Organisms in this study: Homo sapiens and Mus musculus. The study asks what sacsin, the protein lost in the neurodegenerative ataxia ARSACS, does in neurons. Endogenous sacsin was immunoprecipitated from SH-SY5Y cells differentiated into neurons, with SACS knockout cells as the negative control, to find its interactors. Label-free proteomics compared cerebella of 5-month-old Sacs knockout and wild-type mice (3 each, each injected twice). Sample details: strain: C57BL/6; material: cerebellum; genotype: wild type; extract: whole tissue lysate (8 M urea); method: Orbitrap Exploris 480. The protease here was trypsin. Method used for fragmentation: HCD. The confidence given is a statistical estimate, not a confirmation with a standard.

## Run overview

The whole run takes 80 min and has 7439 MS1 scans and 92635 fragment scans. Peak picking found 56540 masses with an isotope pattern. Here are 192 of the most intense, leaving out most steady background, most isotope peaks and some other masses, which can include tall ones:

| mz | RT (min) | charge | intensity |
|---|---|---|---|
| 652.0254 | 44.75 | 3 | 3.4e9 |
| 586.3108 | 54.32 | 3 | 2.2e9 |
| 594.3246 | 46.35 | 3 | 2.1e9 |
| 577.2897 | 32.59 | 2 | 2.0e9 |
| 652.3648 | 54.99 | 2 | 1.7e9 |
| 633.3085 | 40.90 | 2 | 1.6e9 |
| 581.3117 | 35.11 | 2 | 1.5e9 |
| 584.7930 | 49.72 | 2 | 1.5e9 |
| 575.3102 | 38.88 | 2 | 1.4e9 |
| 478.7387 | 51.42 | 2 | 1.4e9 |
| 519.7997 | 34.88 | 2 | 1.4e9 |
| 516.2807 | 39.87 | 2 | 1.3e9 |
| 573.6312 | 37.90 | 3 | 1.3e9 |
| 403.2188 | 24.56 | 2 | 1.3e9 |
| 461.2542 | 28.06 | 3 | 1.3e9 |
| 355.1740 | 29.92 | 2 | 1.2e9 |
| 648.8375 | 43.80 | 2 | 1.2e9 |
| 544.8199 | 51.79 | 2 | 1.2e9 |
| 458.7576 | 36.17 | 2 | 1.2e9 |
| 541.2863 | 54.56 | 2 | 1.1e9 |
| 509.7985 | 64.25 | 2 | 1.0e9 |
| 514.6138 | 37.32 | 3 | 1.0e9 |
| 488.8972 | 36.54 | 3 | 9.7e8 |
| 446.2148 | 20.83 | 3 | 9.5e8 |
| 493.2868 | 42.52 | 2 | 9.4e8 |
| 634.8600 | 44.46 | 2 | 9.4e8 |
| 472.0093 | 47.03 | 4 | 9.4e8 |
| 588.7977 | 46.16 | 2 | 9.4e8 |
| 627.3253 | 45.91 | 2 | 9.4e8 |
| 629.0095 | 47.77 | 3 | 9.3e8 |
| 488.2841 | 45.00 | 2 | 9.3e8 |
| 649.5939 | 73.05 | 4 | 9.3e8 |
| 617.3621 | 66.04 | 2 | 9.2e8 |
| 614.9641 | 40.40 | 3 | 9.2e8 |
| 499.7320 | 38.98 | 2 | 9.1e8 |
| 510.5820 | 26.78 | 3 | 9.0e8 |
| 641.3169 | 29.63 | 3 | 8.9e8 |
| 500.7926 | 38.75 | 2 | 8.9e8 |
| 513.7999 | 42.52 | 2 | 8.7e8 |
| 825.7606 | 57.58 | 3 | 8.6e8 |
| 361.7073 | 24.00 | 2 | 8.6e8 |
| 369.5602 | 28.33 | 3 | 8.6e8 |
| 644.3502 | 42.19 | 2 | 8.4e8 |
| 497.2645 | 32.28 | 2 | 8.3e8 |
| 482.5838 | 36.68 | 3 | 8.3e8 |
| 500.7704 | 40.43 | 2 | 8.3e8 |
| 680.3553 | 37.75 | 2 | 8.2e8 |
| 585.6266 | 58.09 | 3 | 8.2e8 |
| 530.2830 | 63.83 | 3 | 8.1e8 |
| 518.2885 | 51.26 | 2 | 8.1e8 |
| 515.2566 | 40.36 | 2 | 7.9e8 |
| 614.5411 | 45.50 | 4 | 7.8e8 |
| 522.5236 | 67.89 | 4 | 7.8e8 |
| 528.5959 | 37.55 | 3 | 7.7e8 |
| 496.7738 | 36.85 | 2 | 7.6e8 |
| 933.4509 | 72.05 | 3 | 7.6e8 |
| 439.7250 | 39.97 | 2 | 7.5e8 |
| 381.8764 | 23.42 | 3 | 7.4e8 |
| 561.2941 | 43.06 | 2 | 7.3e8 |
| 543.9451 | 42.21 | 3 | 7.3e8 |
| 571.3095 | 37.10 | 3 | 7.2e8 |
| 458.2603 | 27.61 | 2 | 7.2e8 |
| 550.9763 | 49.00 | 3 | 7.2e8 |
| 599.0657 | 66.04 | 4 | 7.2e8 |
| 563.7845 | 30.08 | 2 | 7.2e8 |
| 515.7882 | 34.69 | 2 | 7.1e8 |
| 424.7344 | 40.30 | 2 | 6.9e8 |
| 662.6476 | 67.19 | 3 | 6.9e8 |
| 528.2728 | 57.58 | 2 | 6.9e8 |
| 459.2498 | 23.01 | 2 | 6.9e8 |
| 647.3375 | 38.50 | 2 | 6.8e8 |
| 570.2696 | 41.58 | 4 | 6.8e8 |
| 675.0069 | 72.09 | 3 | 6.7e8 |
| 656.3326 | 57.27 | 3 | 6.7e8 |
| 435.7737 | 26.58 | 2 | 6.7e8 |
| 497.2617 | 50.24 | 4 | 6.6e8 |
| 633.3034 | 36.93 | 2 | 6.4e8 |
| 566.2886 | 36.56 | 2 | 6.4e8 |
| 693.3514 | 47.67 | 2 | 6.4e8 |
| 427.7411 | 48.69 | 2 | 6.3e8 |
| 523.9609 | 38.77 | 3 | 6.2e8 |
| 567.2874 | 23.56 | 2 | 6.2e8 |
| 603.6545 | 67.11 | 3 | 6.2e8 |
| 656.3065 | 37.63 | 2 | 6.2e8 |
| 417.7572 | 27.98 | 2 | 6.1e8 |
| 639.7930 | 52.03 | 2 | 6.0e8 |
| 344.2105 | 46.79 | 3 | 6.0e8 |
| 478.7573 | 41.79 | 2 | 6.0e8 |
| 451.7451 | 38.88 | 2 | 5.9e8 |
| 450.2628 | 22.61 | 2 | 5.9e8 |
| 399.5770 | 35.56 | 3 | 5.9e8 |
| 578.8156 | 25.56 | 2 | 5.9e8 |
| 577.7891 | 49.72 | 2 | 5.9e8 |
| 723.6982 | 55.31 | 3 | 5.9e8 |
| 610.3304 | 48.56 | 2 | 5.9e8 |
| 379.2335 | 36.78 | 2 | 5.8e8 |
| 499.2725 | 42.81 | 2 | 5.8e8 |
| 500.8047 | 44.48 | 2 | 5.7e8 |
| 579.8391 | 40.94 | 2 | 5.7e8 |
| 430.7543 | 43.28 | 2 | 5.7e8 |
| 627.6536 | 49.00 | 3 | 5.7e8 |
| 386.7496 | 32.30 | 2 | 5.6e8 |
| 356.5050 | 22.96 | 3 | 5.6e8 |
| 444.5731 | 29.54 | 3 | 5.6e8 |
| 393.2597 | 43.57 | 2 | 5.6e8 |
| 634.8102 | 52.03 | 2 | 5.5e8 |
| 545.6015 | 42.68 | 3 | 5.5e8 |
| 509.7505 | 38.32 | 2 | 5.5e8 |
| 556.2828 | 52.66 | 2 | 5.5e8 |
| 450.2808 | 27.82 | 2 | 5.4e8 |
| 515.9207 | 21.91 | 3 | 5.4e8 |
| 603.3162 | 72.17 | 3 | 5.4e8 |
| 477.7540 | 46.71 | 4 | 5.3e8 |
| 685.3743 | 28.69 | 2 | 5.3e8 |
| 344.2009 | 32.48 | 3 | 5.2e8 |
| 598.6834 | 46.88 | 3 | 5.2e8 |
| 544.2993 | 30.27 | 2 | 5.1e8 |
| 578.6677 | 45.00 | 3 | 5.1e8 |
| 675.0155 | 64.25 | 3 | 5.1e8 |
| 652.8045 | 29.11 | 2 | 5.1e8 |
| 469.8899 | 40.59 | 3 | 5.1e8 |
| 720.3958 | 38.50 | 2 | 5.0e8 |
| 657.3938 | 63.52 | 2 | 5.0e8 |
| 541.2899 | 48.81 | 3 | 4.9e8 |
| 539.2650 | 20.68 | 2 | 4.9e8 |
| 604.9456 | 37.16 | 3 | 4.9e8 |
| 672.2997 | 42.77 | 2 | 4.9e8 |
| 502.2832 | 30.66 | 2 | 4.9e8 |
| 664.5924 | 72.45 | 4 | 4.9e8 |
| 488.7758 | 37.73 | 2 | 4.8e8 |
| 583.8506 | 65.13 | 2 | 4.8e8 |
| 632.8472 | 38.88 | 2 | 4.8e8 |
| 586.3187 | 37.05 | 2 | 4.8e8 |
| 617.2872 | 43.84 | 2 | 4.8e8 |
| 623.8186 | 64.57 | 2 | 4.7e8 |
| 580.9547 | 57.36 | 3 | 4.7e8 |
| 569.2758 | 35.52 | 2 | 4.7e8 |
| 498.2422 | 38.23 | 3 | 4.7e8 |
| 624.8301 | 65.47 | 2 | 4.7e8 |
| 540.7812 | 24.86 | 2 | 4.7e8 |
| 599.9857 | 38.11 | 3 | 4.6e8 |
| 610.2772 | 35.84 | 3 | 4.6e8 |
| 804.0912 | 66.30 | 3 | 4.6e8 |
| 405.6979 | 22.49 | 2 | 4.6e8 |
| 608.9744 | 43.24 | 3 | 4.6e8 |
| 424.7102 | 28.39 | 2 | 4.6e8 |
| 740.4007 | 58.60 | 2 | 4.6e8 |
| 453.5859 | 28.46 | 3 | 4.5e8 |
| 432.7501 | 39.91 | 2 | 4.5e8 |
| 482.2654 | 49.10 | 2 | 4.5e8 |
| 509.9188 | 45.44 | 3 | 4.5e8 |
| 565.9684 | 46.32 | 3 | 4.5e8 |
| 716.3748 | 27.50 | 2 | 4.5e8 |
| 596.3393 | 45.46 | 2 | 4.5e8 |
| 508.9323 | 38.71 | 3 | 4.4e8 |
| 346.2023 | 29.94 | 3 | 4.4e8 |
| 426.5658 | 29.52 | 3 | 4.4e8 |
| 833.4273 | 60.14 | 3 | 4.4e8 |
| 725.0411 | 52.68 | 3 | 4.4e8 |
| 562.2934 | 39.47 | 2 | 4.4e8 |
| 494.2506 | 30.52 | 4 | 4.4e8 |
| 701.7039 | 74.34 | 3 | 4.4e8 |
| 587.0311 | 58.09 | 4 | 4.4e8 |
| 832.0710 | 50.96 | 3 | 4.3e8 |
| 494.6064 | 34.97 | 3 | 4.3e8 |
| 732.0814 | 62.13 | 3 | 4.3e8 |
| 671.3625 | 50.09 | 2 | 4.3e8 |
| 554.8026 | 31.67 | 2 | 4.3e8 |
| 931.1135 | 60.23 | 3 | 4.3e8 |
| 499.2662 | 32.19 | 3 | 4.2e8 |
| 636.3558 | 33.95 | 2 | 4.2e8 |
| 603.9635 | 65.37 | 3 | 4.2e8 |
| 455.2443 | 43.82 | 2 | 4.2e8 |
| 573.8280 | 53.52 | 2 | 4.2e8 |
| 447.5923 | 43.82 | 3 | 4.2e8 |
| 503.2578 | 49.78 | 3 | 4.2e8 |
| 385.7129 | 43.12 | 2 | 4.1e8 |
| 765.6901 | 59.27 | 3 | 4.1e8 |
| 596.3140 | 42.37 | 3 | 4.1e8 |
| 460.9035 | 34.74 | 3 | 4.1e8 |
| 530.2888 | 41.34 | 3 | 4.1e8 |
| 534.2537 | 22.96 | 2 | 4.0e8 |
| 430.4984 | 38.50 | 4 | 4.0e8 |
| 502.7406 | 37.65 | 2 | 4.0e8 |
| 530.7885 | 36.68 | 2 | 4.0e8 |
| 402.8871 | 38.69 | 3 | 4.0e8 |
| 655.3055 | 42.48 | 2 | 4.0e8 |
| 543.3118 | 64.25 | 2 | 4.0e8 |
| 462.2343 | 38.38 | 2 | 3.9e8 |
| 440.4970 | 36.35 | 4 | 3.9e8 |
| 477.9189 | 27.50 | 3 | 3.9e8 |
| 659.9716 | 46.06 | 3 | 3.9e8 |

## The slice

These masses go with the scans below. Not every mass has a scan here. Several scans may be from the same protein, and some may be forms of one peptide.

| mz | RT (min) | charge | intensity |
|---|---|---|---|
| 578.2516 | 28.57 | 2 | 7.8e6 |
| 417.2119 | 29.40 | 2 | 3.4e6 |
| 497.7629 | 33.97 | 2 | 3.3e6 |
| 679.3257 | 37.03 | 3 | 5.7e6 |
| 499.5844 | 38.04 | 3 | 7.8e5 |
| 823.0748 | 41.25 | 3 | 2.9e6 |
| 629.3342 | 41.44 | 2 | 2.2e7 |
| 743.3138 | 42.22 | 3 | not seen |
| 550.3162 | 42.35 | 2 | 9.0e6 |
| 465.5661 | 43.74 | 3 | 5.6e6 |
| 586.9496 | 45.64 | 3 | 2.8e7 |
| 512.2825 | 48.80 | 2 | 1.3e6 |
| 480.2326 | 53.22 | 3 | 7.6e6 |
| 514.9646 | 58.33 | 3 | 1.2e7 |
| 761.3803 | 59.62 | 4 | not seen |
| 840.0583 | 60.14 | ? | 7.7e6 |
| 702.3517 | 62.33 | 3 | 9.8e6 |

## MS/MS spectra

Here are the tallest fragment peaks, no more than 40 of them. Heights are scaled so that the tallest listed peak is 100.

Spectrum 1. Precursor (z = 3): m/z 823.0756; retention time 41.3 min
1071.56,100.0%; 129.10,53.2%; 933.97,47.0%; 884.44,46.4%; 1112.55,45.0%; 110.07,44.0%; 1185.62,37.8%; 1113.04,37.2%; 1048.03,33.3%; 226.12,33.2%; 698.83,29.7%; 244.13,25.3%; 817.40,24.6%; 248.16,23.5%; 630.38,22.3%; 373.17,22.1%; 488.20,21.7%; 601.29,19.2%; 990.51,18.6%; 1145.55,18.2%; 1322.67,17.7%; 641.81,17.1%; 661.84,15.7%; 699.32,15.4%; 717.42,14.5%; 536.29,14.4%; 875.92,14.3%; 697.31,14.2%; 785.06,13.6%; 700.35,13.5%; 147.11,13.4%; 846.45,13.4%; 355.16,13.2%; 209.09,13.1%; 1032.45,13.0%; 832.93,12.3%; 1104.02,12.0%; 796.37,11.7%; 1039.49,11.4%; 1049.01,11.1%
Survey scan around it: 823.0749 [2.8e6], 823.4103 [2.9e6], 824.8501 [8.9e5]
Fragment assignments:
y1: 147.11
y2: 248.16
y6: 630.38
y7: 717.42
y8: 846.45
y10: 1071.56
y10++: 536.29
y11: 1185.62
y12: 1322.67
y12++: 661.84
y16++: 832.93
y17++: 884.44
y18++: 933.97
y19++: 990.51
y20++: 1048.03
y21++: 1112.55
b2: 244.13
b3: 373.17
b4: 488.20
b5: 601.29
b6: 700.35
b10: 1032.45
b11: 1145.55
b12++: 641.81
b13++: 698.83
b16++: 875.92
y1-H2O: 129.10
y21-NH3++: 1104.02
b2-H2O: 226.12
b3-H2O: 355.16
parent-NH3+++: 817.40
imm H: 110.07
Top candidate: DKEDLVCSAALHNPQESPATLTK - very strong
Source protein: Reticulon-4 (Rtn4, Q99P72)

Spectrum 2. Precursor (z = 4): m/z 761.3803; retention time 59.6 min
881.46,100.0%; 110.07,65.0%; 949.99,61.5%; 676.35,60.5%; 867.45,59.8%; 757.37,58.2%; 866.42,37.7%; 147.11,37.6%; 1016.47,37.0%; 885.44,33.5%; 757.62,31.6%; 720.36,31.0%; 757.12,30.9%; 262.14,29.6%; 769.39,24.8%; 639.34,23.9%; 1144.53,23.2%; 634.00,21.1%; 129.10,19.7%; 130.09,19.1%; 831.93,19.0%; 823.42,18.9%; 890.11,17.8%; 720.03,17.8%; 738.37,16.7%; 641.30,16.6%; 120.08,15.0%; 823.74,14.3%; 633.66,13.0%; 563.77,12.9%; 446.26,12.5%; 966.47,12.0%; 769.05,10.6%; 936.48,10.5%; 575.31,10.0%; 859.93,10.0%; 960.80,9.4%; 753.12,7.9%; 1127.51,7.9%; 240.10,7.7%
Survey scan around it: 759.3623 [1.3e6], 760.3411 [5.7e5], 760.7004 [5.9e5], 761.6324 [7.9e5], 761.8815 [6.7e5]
Fragment assignments:
y1: 147.11
y2: 262.14
y4: 446.26
y5: 575.31
y6: 738.37
y7: 885.44
y8: 1016.47
y9: 1144.53
y10++: 641.30
b13++: 831.93
b14++: 881.46
b15++: 949.99
b15+++: 633.66
b16+++: 676.35
b17+++: 720.03
b18+++: 769.05
b19+++: 823.42
b20+++: 866.42
b21+++: 890.11
y1-H2O: 129.10
y1-NH3: 130.09
y6-H2O: 720.36
y9-NH3: 1127.51
y9-H2O++: 563.77
parent-NH3++++: 757.12
imm H: 110.07
imm F: 120.08
b15+++ isotope: 634.00
parent-NH3++++ isotope: 757.37
parent-NH3++++ 2nd isotope: 757.62
Top candidate: LRLEPFC[Carbamidomethyl]TQRPYTVHQMFYEALDK - strong
Source protein: Long-chain-fatty-acid--CoA ligase ACSBG1 (Acsbg1, Q99PU5)

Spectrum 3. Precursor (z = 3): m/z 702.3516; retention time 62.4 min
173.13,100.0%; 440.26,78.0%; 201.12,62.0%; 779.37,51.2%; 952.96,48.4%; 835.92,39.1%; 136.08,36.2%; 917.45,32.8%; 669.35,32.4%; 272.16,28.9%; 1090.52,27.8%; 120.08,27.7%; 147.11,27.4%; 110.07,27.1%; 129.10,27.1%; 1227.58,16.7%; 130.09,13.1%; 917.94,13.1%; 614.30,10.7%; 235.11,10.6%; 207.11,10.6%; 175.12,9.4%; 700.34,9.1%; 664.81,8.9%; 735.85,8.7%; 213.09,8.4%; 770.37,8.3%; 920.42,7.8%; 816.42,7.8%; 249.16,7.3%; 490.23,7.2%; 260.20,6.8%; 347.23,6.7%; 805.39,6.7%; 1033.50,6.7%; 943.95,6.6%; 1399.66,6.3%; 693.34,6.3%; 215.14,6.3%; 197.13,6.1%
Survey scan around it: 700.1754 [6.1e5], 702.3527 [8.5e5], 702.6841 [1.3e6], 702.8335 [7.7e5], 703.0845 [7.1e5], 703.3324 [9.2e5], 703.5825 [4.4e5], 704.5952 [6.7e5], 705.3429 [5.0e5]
Fragment assignments:
y1: 147.11
y2: 260.20
y3: 347.23
y7: 805.39
y8: 920.42
y9: 1033.50
y10: 1090.52
y11: 1227.58
y11++: 614.30
y12++: 664.81
y13: 1399.66
y13++: 700.34
y14++: 735.85
y15++: 779.37
y16++: 835.92
y17++: 917.45
y18++: 952.96
b2: 201.12
b3: 272.16
y1-H2O: 129.10
y1-NH3: 130.09
y15-H2O++: 770.37
y18-H2O++: 943.95
a2: 173.13
int. AY-CO: 207.11
int. AY: 235.11
imm H: 110.07
imm Y: 136.08
Top candidate: SLAYLSAATHGLDEEAESLK - very strong
Source protein: Coatomer subunit alpha (Copa, Q8CIE6)

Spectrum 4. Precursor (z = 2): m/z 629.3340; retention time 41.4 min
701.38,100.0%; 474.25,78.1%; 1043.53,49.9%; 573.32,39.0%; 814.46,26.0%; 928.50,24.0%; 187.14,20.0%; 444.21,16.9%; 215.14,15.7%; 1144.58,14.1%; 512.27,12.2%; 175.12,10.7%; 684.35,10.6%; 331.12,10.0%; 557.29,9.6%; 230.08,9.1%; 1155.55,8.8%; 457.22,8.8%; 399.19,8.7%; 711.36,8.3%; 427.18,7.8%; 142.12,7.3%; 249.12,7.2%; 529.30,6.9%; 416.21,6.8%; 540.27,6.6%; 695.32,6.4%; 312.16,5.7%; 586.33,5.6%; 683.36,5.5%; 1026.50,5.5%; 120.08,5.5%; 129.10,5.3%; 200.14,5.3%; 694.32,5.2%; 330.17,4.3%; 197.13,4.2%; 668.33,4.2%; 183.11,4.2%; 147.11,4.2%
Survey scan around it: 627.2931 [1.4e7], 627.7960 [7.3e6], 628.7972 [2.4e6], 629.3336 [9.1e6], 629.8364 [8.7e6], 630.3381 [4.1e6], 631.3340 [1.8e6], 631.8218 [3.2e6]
Fragment assignments:
y1: 175.12
y4: 474.25
y5: 573.32
y6: 701.38
y7: 814.46
y8: 928.50
y9: 1043.53
y10: 1144.58
b2: 215.14
b3: 330.17
b4: 444.21
b5: 557.29
y4-NH3: 457.22
y6-NH3: 684.35
y9-NH3: 1026.50
b2-H2O: 197.13
b3-H2O: 312.16
b4-NH3: 427.18
b5-NH3: 540.27
b6-NH3: 668.33
a2: 187.14
a4: 416.21
a5: 529.30
int. DN: 230.08
int. TDN: 331.12
Top candidate: LTDNIQVPMAR - very strong
Source protein: AP-3 complex subunit beta-2 (Ap3b2, Q9JME5)

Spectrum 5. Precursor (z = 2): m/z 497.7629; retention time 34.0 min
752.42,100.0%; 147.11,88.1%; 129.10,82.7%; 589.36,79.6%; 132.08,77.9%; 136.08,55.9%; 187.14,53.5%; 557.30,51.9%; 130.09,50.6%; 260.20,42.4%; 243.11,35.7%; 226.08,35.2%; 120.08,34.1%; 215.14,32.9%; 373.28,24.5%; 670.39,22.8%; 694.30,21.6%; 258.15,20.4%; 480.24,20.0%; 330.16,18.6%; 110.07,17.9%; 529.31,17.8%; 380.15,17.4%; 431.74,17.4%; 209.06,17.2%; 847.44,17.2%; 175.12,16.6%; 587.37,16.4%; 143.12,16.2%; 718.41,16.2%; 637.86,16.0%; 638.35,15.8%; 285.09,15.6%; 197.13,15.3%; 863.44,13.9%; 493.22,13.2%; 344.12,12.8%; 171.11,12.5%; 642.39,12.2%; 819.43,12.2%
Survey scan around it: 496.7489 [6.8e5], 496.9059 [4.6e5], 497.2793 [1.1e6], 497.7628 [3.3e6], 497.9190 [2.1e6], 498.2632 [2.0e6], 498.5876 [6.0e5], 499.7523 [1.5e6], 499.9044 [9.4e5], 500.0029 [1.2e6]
Fragment assignments:
y1: 147.11
y2: 260.20
y3: 373.28
y5: 589.36
y6: 752.42
b2: 243.11
y1-H2O: 129.10
y1-NH3: 130.09
y7-NH3: 863.44
y7-H2O++: 431.74
b2-NH3: 226.08
int. SEL: 330.16
int. YSE: 380.15
int. YSEL: 493.22
imm Y: 136.08
Top candidate: NQYSELLK - very strong
Source protein: Ecotropic viral integration site 5 like (Evi5l, H3BKQ3)

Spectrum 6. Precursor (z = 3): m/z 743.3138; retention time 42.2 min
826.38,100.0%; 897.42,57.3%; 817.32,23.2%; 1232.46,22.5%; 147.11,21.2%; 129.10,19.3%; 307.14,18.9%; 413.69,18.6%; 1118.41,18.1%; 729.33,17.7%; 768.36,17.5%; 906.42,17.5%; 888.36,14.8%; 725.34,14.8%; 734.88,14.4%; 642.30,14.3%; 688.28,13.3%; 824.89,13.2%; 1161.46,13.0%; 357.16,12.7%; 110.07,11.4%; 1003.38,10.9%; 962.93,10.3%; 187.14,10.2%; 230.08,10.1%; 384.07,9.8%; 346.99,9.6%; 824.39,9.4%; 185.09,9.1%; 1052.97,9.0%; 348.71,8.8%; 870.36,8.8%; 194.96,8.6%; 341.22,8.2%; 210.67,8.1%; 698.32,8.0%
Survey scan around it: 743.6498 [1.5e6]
Fragment assignments:
y1: 147.11
y2: 307.14
y5: 642.30
y6: 729.33
y7: 826.38
y7++: 413.69
y8: 897.42
b3: 357.16
b6: 688.28
b7: 817.32
b8: 888.36
b9: 1003.38
b10: 1118.41
b11: 1232.46
y1-H2O: 129.10
b8-H2O: 870.36
int. PS: 185.09
int. DN: 230.08
Top candidate: C[Carbamidomethyl]PVAMEEADDNVAPSSTFC[Carbamidomethyl]K - strong
Source protein: Beta-arrestin-1 (Arrb1, Q8BWG8)

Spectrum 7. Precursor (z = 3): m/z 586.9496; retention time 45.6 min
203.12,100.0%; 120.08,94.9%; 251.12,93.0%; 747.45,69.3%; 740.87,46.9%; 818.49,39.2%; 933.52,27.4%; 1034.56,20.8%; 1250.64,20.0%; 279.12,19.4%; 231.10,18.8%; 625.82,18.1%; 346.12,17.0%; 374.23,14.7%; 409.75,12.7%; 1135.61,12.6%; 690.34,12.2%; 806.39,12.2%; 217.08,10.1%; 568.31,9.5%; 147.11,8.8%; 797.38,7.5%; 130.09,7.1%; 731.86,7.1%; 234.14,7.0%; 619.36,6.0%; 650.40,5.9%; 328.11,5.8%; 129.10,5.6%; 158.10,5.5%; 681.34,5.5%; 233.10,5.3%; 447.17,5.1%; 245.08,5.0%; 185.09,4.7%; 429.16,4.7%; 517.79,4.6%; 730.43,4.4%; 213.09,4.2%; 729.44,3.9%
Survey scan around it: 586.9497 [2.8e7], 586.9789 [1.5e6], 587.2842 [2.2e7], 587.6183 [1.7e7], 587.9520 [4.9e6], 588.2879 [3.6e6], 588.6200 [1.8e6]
Fragment assignments:
y1: 147.11
y2: 234.14
y5: 650.40
y6: 747.45
y6++: 374.23
y7: 818.49
y7++: 409.75
y8: 933.52
y9: 1034.56
y9++: 517.79
y10: 1135.61
y10++: 568.31
y11: 1250.64
y11++: 625.82
y12++: 690.34
y13++: 740.87
y14++: 806.39
b2: 279.12
y1-H2O: 129.10
y1-NH3: 130.09
y6-H2O: 729.44
y6-NH3: 730.43
y12-H2O++: 681.34
y13-H2O++: 731.86
y14-H2O++: 797.38
a2: 251.12
int. TE-H2O: 213.09
int. DT: 217.08
int. TE: 231.10
int. MT: 233.10
int. ED: 245.08
int. TED-H2O: 328.11
int. TED: 346.12
int. TEDT: 447.17
imm F: 120.08
Top candidate: FMTEDTTDAPFRLSK - very strong
Source protein: Leukocyte elastase inhibitor A (Serpinb1a, Q9D154)

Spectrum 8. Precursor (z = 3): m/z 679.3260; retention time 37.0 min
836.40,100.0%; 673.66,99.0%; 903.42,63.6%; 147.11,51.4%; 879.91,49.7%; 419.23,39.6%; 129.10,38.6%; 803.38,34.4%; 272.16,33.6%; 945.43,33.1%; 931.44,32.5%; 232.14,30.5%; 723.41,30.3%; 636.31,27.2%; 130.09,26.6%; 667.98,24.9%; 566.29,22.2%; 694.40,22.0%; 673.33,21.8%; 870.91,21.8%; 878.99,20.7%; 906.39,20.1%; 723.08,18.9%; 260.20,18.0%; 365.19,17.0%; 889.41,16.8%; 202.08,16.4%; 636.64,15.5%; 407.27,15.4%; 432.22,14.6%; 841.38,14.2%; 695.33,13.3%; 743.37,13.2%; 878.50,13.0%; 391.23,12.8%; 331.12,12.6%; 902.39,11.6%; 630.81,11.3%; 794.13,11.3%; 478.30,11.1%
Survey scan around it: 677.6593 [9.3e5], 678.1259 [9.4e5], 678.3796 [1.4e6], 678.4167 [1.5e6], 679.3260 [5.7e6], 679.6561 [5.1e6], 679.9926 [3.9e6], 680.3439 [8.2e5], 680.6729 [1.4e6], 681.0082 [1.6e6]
Fragment assignments:
y1: 147.11
y3: 365.19
y15+++: 636.31
b11++: 743.37
b13++: 836.40
b14++: 879.91
b15++: 945.43
y1-H2O: 129.10
y1-NH3: 130.09
b14-H2O++: 870.91
parent-H2O+++: 673.33
parent-NH3+++: 673.66
Top candidate: EIRPFRQNWEEADSMK - strong
Source protein: TNF receptor-associated factor 3 (Traf3, Q60803)

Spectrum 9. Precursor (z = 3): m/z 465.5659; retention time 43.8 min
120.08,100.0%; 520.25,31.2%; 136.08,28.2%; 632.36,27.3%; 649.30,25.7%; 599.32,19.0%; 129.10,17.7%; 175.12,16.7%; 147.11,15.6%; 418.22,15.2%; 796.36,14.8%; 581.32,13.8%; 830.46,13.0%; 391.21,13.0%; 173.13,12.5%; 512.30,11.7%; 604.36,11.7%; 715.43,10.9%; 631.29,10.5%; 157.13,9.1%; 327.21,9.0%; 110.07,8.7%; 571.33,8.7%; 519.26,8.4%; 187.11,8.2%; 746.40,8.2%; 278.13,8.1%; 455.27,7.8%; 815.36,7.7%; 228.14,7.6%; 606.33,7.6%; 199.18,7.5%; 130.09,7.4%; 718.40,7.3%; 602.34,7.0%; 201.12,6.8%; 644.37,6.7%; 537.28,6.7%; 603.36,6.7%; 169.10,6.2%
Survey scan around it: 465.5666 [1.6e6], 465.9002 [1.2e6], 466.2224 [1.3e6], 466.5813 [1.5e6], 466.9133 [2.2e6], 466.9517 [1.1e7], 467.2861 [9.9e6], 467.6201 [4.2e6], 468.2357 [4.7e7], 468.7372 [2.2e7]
Fragment assignments:
y1: 175.12
y2: 278.13
y3: 391.21
y4: 520.25
y5: 649.30
y6: 796.36
b3: 327.21
b4: 455.27
b4++: 228.14
b5: 512.30
b6: 599.32
b7: 746.40
y5-H2O: 631.29
b6-H2O: 581.32
a6: 571.33
a7: 718.40
imm F: 120.08
Top candidate: RGLQGSFEELCR - very strong
Source protein: Long-chain-fatty-acid--CoA ligase 1 (Acsl1, P41216)

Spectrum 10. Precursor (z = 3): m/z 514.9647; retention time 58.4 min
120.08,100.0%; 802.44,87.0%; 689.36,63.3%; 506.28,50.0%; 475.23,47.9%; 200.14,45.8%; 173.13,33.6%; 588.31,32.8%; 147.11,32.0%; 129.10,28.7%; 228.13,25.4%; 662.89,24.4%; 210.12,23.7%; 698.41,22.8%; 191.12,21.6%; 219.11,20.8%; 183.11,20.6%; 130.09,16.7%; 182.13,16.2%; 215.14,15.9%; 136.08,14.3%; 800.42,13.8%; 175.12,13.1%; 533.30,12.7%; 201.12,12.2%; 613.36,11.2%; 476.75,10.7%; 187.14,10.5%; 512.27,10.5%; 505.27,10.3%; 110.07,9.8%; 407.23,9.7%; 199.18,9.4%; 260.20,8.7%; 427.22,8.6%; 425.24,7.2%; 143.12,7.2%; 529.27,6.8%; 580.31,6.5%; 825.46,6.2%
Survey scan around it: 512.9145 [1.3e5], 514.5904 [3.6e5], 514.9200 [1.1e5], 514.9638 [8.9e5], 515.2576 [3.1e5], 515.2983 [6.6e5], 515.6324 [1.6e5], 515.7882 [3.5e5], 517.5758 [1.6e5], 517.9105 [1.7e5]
Fragment assignments:
y1: 147.11
y2: 260.20
y3++: 187.14
y10++: 613.36
y11++: 662.89
y12++: 698.41
b2: 219.11
b9++: 529.27
y1-H2O: 129.10
y1-NH3: 130.09
a2: 191.12
imm H: 110.07
imm F: 120.08
Top candidate: FAVLDRMHSLLIK - very strong
Source protein: Coatomer subunit alpha (Copa, Q8CIE6)

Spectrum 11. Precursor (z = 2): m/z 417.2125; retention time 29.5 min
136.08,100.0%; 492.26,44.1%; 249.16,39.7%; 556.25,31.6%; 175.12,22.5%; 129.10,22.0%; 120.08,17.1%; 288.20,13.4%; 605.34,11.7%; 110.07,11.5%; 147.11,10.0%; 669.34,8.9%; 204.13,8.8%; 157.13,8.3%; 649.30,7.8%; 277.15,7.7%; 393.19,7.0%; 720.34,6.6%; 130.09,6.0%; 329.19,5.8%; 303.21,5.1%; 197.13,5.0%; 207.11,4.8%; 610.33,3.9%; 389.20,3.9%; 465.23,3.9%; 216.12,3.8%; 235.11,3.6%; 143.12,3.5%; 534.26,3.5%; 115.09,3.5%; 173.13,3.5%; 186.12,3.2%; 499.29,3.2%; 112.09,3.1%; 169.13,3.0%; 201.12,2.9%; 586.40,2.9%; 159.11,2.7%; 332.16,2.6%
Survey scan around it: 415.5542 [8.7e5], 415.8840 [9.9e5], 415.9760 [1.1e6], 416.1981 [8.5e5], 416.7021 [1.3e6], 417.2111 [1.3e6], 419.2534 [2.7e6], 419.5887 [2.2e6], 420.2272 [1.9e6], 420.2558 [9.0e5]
Fragment assignments:
y1: 175.12
y2: 288.20
y4: 534.26
y5: 649.30
y6: 720.34
a2: 157.13
imm R-NH3: 112.09
Top candidate: LADMDLR - strong
Source protein: TNF receptor-associated factor 3 (Traf3, Q60803)

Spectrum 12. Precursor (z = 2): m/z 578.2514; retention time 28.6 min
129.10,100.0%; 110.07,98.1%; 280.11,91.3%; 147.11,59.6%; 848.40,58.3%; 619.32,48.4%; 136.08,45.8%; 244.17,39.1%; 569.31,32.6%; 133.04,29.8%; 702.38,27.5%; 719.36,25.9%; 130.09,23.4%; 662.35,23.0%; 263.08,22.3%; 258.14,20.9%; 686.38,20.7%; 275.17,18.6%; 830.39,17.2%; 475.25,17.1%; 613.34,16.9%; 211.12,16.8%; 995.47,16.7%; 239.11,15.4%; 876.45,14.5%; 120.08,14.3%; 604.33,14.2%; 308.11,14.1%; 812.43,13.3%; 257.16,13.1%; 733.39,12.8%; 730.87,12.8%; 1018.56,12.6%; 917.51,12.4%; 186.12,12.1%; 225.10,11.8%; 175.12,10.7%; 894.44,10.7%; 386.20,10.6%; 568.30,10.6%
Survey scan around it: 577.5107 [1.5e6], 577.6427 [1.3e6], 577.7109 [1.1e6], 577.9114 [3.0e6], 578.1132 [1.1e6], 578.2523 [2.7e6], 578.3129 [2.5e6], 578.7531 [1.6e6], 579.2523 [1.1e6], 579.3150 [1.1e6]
Fragment assignments:
y1: 147.11
y2: 275.17
y5: 604.33
y6: 719.36
y7: 848.40
y8: 995.47
b2: 308.11
y1-H2O: 129.10
y1-NH3: 130.09
y2-H2O: 257.16
y2-NH3: 258.14
y3-H2O: 386.20
y7-H2O: 830.39
a1: 133.04
a2: 280.11
imm F: 120.08
Top candidate: C[Carbamidomethyl]FEDSLEQK - very strong
Source protein: Reticulon-4 (Rtn4, Q99P72)

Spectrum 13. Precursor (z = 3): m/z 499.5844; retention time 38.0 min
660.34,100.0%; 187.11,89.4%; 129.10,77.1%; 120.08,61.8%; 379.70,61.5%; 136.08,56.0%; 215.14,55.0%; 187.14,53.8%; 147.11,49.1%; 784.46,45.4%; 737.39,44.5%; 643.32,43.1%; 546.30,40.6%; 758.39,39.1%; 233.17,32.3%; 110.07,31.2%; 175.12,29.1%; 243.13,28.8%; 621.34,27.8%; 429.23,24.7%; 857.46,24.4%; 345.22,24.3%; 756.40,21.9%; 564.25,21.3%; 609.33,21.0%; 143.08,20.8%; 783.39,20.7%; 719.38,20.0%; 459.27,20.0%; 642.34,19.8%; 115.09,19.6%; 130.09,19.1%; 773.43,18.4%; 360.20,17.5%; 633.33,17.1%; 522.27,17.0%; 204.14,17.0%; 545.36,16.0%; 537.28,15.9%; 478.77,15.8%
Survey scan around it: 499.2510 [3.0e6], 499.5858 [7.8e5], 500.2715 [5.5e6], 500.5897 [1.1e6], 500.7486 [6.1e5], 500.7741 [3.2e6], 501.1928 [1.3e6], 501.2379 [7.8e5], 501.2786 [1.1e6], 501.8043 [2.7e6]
Fragment assignments:
y1: 175.12
y3: 345.22
y4: 459.27
y5: 546.30
y6: 660.34
y7: 773.43
b2: 243.13
y6-H2O: 642.34
y6-NH3: 643.32
y7-NH3: 756.40
y8-NH3: 857.46
y8-NH3++: 429.23
a2: 215.14
imm Y: 136.08
Top candidate: IEESYTLNSNLGR as its M+1 isotope - very strong
Source protein: Leukocyte elastase inhibitor A (Serpinb1a, Q9D154)

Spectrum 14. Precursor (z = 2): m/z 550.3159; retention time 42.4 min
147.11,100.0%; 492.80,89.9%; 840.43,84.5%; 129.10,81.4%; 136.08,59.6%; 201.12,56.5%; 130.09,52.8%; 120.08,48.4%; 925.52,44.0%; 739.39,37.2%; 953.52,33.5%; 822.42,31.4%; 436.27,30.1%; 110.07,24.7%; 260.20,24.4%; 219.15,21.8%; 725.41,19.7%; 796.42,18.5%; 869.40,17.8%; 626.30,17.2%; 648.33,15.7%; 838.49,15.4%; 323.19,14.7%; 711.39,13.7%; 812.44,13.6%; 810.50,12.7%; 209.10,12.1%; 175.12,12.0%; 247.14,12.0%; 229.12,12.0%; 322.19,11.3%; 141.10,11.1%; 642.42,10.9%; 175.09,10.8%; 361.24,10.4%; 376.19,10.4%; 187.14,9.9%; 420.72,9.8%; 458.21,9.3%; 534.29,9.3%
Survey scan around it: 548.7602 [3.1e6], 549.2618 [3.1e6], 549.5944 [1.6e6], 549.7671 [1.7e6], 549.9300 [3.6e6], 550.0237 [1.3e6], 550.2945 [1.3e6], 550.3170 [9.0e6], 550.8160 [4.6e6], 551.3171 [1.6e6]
Fragment assignments:
y1: 147.11
y2: 260.20
y3: 361.24
y6: 642.42
y8++: 492.80
b3: 458.21
b5: 626.30
b6: 739.39
b7: 840.43
b7++: 420.72
b8: 953.52
y1-H2O: 129.10
y1-NH3: 130.09
b7-H2O: 822.42
a6: 711.39
a7: 812.44
a8: 925.52
Top candidate: DWRPAITIK - very strong
Source protein: SUMO-conjugating enzyme UBC9 (Ube2i, P63280)

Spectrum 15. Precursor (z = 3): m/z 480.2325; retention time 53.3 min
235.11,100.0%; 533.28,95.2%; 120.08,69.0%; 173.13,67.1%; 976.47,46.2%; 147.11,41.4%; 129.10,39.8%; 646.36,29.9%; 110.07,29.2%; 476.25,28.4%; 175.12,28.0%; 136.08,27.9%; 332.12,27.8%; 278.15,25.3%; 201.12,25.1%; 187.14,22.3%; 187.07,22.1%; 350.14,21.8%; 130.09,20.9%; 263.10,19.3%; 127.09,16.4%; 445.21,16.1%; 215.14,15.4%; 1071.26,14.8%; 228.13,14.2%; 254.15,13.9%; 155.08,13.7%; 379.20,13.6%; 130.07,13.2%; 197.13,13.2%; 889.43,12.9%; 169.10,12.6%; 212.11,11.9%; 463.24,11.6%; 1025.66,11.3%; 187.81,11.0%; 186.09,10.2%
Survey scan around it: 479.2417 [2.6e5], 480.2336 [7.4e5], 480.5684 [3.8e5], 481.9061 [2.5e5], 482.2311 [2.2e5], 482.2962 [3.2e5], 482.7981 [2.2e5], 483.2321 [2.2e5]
Fragment assignments:
y1: 147.11
y2: 278.15
y3: 379.20
y4: 476.25
y5: 533.28
y6: 646.36
y9: 889.43
y10: 976.47
b2: 263.10
b3: 350.14
y1-H2O: 129.10
y1-NH3: 130.09
b3-H2O: 332.12
b4-H2O: 445.21
a2: 235.11
int. GP-CO: 127.09
int. GP: 155.08
int. SI-CO: 173.13
int. GE: 187.07
int. SI: 201.12
imm F: 120.08
Top candidate: DFSISGGELGPTMK - very strong
Source protein: Long-chain-fatty-acid--CoA ligase ACSBG1 (Acsbg1, Q99PU5)

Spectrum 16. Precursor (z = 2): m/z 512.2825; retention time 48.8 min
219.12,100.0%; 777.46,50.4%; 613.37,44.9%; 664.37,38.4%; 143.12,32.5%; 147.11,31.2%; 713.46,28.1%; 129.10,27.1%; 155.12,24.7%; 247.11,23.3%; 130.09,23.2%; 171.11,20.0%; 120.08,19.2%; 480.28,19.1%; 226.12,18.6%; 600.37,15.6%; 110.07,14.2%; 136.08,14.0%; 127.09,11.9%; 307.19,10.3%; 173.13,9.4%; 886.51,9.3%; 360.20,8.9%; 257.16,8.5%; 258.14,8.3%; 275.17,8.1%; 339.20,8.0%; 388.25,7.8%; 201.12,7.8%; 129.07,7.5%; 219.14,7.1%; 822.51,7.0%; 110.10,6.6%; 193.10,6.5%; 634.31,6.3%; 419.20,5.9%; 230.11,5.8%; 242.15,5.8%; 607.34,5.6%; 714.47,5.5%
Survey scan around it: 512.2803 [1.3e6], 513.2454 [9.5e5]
Fragment assignments:
y1: 147.11
y5: 607.34
y6: 664.37
y7: 777.46
b2: 247.11
b3: 360.20
y1-H2O: 129.10
y1-NH3: 130.09
y6-CH4SO: 600.37
y7-CH4SO: 713.46
a2: 219.12
parent-CH4SO++: 480.28
int. IGTM[Oxidation]: 419.20
Top candidate: M[Oxidation]VIGTM[Oxidation]LVK - very strong
Source protein: AP-3 complex subunit beta-2 (Ap3b2, Q9JME5)

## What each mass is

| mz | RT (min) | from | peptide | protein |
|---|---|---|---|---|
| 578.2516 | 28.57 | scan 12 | C[Carbamidomethyl]FEDSLEQK | Rtn4 |
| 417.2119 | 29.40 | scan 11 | LADMDLR | Traf3 |
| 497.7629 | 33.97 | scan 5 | NQYSELLK | Evi5l |
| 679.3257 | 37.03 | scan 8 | EIRPFRQNWEEADSMK | Traf3 |
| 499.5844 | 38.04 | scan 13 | IEESYTLNSNLGR as its M+1 isotope | Serpinb1a |
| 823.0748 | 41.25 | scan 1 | DKEDLVCSAALHNPQESPATLTK | Rtn4 |
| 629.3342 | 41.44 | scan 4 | LTDNIQVPMAR | Ap3b2 |
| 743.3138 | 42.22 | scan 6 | C[Carbamidomethyl]PVAMEEADDNVAPSSTFC[Carbamidomethyl]K | Arrb1 |
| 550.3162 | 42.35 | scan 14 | DWRPAITIK | Ube2i |
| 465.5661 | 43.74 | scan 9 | RGLQGSFEELCR | Acsl1 |
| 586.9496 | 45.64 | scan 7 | FMTEDTTDAPFRLSK | Serpinb1a |
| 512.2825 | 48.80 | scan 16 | M[Oxidation]VIGTM[Oxidation]LVK | Ap3b2 |
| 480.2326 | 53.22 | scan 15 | DFSISGGELGPTMK | Acsbg1 |
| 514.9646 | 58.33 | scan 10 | FAVLDRMHSLLIK | Copa |
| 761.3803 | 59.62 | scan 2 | LRLEPFC[Carbamidomethyl]TQRPYTVHQMFYEALDK | Acsbg1 |
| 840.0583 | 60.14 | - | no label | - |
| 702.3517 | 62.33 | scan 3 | SLAYLSAATHGLDEEAESLK | Copa |

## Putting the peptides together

- Scans 1 and 12: 2 peptides of Reticulon-4 (Rtn4, Q99P72). These scans cover residues 313-335 and 404-412 of its 1162 residues.
- Scans 2 and 15: 2 peptides of Long-chain-fatty-acid--CoA ligase ACSBG1 (Acsbg1, Q99PU5). These scans cover residues 89-112 and 685-698 of its 721 residues.
- Scans 3 and 10: 2 peptides of Coatomer subunit alpha (Copa, Q8CIE6). These scans cover residues 426-438 and 756-775 of its 1224 residues.
- Scans 4 and 16: 2 peptides of AP-3 complex subunit beta-2 (Ap3b2, Q9JME5). These scans cover residues 491-501 and 1066-1074 of its 1082 residues.
- Scans 7 and 13: 2 peptides of Leukocyte elastase inhibitor A (Serpinb1a, Q9D154). These scans cover residues 175-189 and 278-290 of its 379 residues.
- Scans 8 and 11: 2 peptides of TNF receptor-associated factor 3 (Traf3, Q60803). These scans cover residues 335-350 and 398-404 of its 567 residues.